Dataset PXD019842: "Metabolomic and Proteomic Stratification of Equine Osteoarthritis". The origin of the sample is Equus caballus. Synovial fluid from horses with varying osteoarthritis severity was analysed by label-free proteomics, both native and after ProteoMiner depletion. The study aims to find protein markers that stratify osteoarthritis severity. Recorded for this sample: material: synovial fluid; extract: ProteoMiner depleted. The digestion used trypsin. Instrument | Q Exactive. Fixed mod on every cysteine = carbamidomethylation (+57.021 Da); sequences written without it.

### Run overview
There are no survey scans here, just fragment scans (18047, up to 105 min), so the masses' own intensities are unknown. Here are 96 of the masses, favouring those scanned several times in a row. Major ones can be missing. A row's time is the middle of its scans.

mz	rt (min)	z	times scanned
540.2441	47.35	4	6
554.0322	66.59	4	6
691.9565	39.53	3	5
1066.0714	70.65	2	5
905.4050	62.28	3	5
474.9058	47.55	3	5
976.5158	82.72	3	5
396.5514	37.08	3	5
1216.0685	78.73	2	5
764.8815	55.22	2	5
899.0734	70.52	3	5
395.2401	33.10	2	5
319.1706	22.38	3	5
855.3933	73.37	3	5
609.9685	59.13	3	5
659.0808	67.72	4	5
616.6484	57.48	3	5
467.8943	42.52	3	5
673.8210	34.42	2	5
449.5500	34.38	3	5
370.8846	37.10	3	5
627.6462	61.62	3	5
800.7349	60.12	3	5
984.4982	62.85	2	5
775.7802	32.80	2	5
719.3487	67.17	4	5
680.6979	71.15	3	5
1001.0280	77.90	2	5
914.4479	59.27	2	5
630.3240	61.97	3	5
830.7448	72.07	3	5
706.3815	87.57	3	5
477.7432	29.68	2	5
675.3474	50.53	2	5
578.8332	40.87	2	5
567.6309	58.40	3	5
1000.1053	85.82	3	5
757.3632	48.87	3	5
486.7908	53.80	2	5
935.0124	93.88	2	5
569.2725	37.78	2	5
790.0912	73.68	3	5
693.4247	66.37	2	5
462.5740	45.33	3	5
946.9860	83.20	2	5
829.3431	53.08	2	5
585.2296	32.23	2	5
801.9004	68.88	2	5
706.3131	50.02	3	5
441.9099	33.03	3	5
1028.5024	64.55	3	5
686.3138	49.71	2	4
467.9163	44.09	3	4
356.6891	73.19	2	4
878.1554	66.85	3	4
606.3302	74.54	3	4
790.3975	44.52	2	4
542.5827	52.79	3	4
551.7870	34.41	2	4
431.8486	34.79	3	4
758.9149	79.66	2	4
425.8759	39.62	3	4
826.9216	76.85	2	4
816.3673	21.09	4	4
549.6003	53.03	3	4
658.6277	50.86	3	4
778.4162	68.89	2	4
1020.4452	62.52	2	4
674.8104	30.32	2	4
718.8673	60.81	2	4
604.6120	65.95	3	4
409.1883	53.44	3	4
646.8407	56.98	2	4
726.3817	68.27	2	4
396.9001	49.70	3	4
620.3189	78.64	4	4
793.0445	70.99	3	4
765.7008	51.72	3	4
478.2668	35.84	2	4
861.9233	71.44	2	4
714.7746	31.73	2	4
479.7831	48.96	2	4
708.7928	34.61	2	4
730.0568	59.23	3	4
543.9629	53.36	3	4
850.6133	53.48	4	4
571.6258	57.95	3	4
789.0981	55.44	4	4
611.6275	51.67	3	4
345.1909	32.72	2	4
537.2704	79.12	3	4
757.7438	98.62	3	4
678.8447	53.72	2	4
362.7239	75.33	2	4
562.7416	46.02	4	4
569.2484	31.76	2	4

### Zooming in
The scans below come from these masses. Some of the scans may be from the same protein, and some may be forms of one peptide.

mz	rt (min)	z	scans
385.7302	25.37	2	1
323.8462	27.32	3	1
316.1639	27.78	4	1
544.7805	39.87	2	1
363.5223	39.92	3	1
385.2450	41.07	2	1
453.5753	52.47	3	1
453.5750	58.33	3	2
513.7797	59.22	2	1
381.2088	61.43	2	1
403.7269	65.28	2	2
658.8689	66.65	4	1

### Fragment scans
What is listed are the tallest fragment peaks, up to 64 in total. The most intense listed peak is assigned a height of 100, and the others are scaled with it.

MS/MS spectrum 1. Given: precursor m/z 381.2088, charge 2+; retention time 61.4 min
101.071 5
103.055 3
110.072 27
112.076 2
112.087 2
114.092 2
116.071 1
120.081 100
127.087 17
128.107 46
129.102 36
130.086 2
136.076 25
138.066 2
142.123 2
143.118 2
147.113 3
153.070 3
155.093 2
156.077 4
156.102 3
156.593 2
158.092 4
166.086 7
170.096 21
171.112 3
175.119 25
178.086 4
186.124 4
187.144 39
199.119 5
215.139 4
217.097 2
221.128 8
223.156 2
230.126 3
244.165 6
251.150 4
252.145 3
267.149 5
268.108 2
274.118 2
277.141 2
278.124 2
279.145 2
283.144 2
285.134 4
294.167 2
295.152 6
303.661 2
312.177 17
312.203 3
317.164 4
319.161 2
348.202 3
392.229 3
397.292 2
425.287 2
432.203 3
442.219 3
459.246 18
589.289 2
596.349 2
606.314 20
Peak annotations:
175.119,y1
186.124,b2
317.164,b3
230.126,b5++
158.092,y1-NH3
442.219,b5-NH3
112.087,immonium R-NH3
Proposed peptide: KGMAAAGR
Estimated confidence: long shot

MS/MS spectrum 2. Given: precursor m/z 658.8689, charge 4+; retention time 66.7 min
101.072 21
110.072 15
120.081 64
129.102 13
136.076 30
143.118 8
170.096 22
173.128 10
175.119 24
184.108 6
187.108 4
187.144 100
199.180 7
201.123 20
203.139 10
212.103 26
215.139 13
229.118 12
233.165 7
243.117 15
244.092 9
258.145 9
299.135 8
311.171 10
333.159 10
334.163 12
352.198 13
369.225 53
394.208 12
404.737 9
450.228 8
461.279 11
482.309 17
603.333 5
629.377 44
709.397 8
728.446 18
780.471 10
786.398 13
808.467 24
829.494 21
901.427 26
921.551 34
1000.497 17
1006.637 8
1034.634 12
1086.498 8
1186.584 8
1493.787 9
Peak annotations:
175.119,y1
369.225,y3
482.309,y4
629.377,y5
728.446,y6
829.494,y7
229.118,b2
709.397,b6
808.467,b7
404.737,b7++
921.551,b8
461.279,b8++
1034.634,b9
1493.787,b13
352.198,y3-NH3
201.123,a2
780.471,a7
1006.637,a9
184.108,internal PN-CO
212.103,internal PN
244.092,internal QD
299.135,internal SPN
311.171,internal PNV
101.072,immonium Q
120.081,immonium F
Proposed peptide: VEVRPQVLIQDESPNVTVFIPPR
Estimated confidence: near certain

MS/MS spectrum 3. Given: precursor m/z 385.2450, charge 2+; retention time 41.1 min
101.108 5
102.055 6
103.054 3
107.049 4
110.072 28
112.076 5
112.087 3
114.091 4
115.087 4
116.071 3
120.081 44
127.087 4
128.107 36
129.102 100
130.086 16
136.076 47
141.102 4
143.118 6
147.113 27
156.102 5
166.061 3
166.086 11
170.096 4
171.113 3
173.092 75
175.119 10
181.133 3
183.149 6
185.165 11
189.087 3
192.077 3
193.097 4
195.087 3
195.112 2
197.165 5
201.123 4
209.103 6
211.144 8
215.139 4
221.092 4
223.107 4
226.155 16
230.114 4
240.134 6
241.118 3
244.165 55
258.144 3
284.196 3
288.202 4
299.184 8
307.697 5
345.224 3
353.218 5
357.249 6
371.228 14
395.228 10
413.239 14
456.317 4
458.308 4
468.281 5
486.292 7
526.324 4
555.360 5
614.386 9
Peak annotations:
147.113,y1
244.165,y2
357.249,y3
171.113,b2
413.239,b4
526.324,b5
129.102,y1-H2O
130.086,y1-NH3
226.155,y2-H2O
395.228,b4-H2O
143.118,a2
101.108,immonium K
102.055,immonium E
Proposed peptide: AVEIIPK
Estimated confidence: long shot
Runners-up: LVAELPK (long shot)
More than one sequence is compatible with the scan.

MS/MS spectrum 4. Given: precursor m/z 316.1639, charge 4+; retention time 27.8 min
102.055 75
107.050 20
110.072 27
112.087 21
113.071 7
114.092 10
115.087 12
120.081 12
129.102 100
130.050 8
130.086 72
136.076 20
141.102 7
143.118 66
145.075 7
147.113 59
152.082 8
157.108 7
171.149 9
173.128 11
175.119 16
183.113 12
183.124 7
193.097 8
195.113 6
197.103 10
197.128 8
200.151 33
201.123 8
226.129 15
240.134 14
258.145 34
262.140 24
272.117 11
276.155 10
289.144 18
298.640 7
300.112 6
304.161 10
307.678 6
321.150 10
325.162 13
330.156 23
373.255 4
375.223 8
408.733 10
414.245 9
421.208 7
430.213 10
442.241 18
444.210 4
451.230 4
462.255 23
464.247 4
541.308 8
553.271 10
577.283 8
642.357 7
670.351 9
Peak annotations:
147.113,y1
276.155,y2
375.223,y3
408.733,y7++
553.271,y9++
330.156,b5++
444.210,b7++
129.102,y1-H2O
130.086,y1-NH3
258.145,y2-H2O
464.247,y8-H2O++
300.112,b2-NH3
321.150,b5-H2O++
289.144,a2
442.241,internal EGRV
102.055,immonium E
112.087,immonium R-NH3
Proposed peptide: RCEGRVEVEK
Estimated confidence: near certain

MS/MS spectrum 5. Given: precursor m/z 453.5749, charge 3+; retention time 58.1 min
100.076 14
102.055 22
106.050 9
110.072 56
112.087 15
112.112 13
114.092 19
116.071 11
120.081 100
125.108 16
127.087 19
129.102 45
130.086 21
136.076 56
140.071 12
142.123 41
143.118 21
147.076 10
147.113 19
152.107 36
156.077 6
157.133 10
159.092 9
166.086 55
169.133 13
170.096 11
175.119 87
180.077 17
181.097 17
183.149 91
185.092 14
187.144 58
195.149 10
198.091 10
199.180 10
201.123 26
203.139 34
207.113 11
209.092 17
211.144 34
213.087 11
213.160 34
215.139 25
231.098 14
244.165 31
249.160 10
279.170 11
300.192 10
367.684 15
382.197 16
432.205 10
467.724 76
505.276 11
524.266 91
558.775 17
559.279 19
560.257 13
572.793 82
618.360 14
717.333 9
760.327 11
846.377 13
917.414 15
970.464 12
Peak annotations:
175.119,y1
432.205,y3
524.266,y8++
572.793,y9++
382.197,y9+++
215.139,b2
249.160,b5++
187.144,a2
112.087,immonium R-NH3
159.092,immonium W
Proposed peptide: TIPKGMWICPR
Estimated confidence: very likely

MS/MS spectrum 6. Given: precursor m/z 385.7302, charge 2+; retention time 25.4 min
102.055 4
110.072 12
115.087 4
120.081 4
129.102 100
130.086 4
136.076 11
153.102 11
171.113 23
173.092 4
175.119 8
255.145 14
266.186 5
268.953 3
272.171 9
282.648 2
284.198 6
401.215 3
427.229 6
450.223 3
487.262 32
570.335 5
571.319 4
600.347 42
Peak annotations:
175.119,y1
272.171,y2
487.262,y5
600.347,y6
171.113,b2
284.198,b3
255.145,y2-NH3
153.102,b2-H2O
266.186,b3-H2O
Proposed peptide: GLLGTGPR
Estimated confidence: very likely

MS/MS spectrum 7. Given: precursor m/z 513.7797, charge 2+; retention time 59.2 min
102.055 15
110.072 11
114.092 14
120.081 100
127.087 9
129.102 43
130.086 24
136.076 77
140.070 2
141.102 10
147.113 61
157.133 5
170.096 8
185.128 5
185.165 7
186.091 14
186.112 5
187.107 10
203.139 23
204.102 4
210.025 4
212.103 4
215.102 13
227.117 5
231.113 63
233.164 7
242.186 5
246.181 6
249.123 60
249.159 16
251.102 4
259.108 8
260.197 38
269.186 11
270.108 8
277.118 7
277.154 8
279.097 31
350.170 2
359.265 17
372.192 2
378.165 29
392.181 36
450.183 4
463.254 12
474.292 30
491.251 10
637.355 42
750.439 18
Peak annotations:
147.113,y1
260.197,y2
359.265,y3
474.292,y4
637.355,y5
750.439,y6
277.118,b2
129.102,y1-H2O
130.086,y1-NH3
242.186,y2-H2O
259.108,b2-H2O
372.192,b3-H2O
102.055,a1
249.123,a2
187.107,internal DV-CO
215.102,internal DV
249.159,internal LY-CO
251.102,internal YD-CO
277.154,internal LY
279.097,internal YD
378.165,internal YDV
392.181,internal LYD
491.251,internal LYDV
120.081,immonium F
136.076,immonium Y
Proposed peptide: EFLYDVIK
Estimated confidence: near certain

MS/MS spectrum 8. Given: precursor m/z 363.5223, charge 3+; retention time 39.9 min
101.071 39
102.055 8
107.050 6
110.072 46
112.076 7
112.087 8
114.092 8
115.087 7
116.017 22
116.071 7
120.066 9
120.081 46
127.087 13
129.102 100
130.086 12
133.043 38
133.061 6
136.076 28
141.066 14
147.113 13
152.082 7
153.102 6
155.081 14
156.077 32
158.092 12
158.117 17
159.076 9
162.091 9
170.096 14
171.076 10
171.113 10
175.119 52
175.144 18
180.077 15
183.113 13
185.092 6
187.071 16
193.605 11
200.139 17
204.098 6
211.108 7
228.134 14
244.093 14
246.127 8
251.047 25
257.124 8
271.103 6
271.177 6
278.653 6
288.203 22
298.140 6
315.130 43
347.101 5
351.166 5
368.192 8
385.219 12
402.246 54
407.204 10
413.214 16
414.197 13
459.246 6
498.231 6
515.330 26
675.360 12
Peak annotations:
175.119,y1
288.203,y2
402.246,y3
515.330,y4
675.360,y5
187.071,b2
315.130,b3
414.197,b4
158.092,y1-NH3
271.177,y2-NH3
385.219,y3-NH3
159.076,a2
101.071,immonium Q
112.087,immonium R-NH3
133.043,immonium C(cam)
Proposed peptide: ADQVCINLR
Estimated confidence: near certain

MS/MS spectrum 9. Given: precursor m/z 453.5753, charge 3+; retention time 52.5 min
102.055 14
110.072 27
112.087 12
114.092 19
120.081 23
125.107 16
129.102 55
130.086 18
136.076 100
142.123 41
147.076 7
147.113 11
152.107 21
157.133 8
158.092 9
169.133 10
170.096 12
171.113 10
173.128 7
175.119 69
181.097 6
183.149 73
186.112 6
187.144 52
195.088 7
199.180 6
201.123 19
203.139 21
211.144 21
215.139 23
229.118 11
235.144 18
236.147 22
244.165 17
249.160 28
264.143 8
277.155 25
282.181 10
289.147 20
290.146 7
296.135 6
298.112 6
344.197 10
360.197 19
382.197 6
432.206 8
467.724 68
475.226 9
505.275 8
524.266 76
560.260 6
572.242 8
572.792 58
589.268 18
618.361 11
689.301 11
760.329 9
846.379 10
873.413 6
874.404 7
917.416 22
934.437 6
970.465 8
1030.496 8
Same precursor as scan 5, but 6 min earlier. Recurring here: that scan's b2, b5++, y1, y3, y8++, y9++ and y9+++.
Peak annotations:
175.119,y1
432.206,y3
524.266,y8++
572.792,y9++
382.197,y9+++
215.139,b2
249.160,b5++
158.092,y1-NH3
1030.496,y8-NH3
187.144,a2
112.087,immonium R-NH3
Proposed peptide: TIPKGMWICPR
Estimated confidence: very likely

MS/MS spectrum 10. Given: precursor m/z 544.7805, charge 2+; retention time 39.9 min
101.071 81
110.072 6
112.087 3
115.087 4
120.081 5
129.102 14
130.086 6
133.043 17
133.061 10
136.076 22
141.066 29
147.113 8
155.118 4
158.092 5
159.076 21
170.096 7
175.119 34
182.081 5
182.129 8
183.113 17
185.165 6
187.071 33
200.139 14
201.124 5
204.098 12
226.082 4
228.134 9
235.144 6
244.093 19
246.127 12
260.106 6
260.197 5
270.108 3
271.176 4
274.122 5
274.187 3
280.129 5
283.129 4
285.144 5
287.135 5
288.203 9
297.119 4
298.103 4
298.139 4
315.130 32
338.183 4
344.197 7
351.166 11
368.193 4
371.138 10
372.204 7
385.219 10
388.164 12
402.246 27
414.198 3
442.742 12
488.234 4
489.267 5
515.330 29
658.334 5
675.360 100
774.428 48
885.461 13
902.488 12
The same neutral mass as scan 8, in a different charge state and at about the same time. Shared peaks include that scan's b2, b3, b4, y1, y2, y3, y4 and y5.
Peak annotations:
175.119,y1
288.203,y2
402.246,y3
515.330,y4
675.360,y5
338.183,y5++
774.428,y6
902.488,y7
187.071,b2
315.130,b3
414.198,b4
158.092,y1-NH3
271.176,y2-NH3
385.219,y3-NH3
658.334,y5-NH3
885.461,y7-NH3
297.119,b3-H2O
298.103,b3-NH3
159.076,a2
287.135,a3
200.139,internal QV-CO
228.134,internal QV
244.093,internal DQ
246.127,internal CI-CO
260.106,internal VC
274.122,internal CI
388.164,internal QVC
101.071,immonium Q
112.087,immonium R-NH3
133.043,immonium C(cam)
Proposed peptide: ADQVCINLR
Estimated confidence: near certain

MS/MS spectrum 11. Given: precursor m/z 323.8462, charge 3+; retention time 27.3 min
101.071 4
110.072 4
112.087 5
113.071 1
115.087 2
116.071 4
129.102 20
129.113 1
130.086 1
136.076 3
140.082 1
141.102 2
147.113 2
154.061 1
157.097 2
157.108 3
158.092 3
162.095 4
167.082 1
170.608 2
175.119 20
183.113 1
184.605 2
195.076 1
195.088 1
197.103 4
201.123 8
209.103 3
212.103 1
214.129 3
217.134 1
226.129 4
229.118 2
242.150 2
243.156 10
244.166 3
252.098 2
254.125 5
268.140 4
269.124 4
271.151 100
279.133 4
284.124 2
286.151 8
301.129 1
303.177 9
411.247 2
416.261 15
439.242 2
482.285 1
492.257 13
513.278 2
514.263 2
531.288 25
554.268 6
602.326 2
Peak annotations:
175.119,y1
303.177,y2
416.261,y3
531.288,y4
602.326,y5
271.151,b2
184.605,b3++
439.242,b4
554.268,b5
157.108,y1-H2O
158.092,y1-NH3
286.151,y2-NH3
513.278,y4-H2O
514.263,y4-NH3
254.125,b2-NH3
269.124,b5-NH3++
129.113,a1
243.156,a2
411.247,a4
201.123,internal DL-CO
212.103,internal NP
229.118,internal DL
242.150,internal LQ
284.124,internal PAD
101.071,immonium Q
112.087,immonium R-NH3
Proposed peptide: RNPADLQR
Estimated confidence: near certain

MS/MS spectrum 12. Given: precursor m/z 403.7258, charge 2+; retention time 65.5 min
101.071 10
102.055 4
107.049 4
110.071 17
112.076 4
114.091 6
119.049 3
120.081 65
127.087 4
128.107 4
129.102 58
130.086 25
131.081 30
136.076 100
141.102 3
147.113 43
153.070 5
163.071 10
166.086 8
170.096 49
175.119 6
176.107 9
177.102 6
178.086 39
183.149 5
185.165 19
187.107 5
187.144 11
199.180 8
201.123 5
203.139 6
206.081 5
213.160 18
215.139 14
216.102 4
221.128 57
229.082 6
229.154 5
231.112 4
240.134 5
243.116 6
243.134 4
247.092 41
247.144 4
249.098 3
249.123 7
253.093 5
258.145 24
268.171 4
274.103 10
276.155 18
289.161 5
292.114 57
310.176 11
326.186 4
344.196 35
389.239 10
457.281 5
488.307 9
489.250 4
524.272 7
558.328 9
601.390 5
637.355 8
Peak annotations: none
Proposed peptide: no peptide assigned

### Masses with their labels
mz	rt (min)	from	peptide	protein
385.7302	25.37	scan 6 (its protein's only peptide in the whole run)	GLLGTGPR	AGBL5 (rests on one peptide)
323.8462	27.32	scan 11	RNPADLQR	EFEMP1
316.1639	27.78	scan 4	RCEGRVEVEK	CD5L
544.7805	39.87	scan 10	ADQVCINLR	EFEMP1
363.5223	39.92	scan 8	ADQVCINLR	EFEMP1
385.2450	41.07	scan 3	AVEIIPK (only a guess)	GSN, if the peptide is right
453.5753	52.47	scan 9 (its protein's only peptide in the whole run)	TIPKGMWICPR	PHF21A (rests on one peptide)
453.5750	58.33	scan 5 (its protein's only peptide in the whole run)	TIPKGMWICPR	PHF21A (rests on one peptide)
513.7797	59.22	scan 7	EFLYDVIK	COL6A3
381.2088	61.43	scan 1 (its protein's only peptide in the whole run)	KGMAAAGR (only a guess)	DAB2, if the peptide is right (rests on one peptide)
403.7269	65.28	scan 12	unlabelled	-
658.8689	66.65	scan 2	VEVRPQVLIQDESPNVTVFIPPR	IGHM

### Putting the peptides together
- Scans 8, 10 and 11: 2 peptides of EGF-containing fibulin-like extracellular matrix protein 1 (EFEMP1, F6PVG3). These scans cover residues 262-269 and 307-315 of its 614 residues.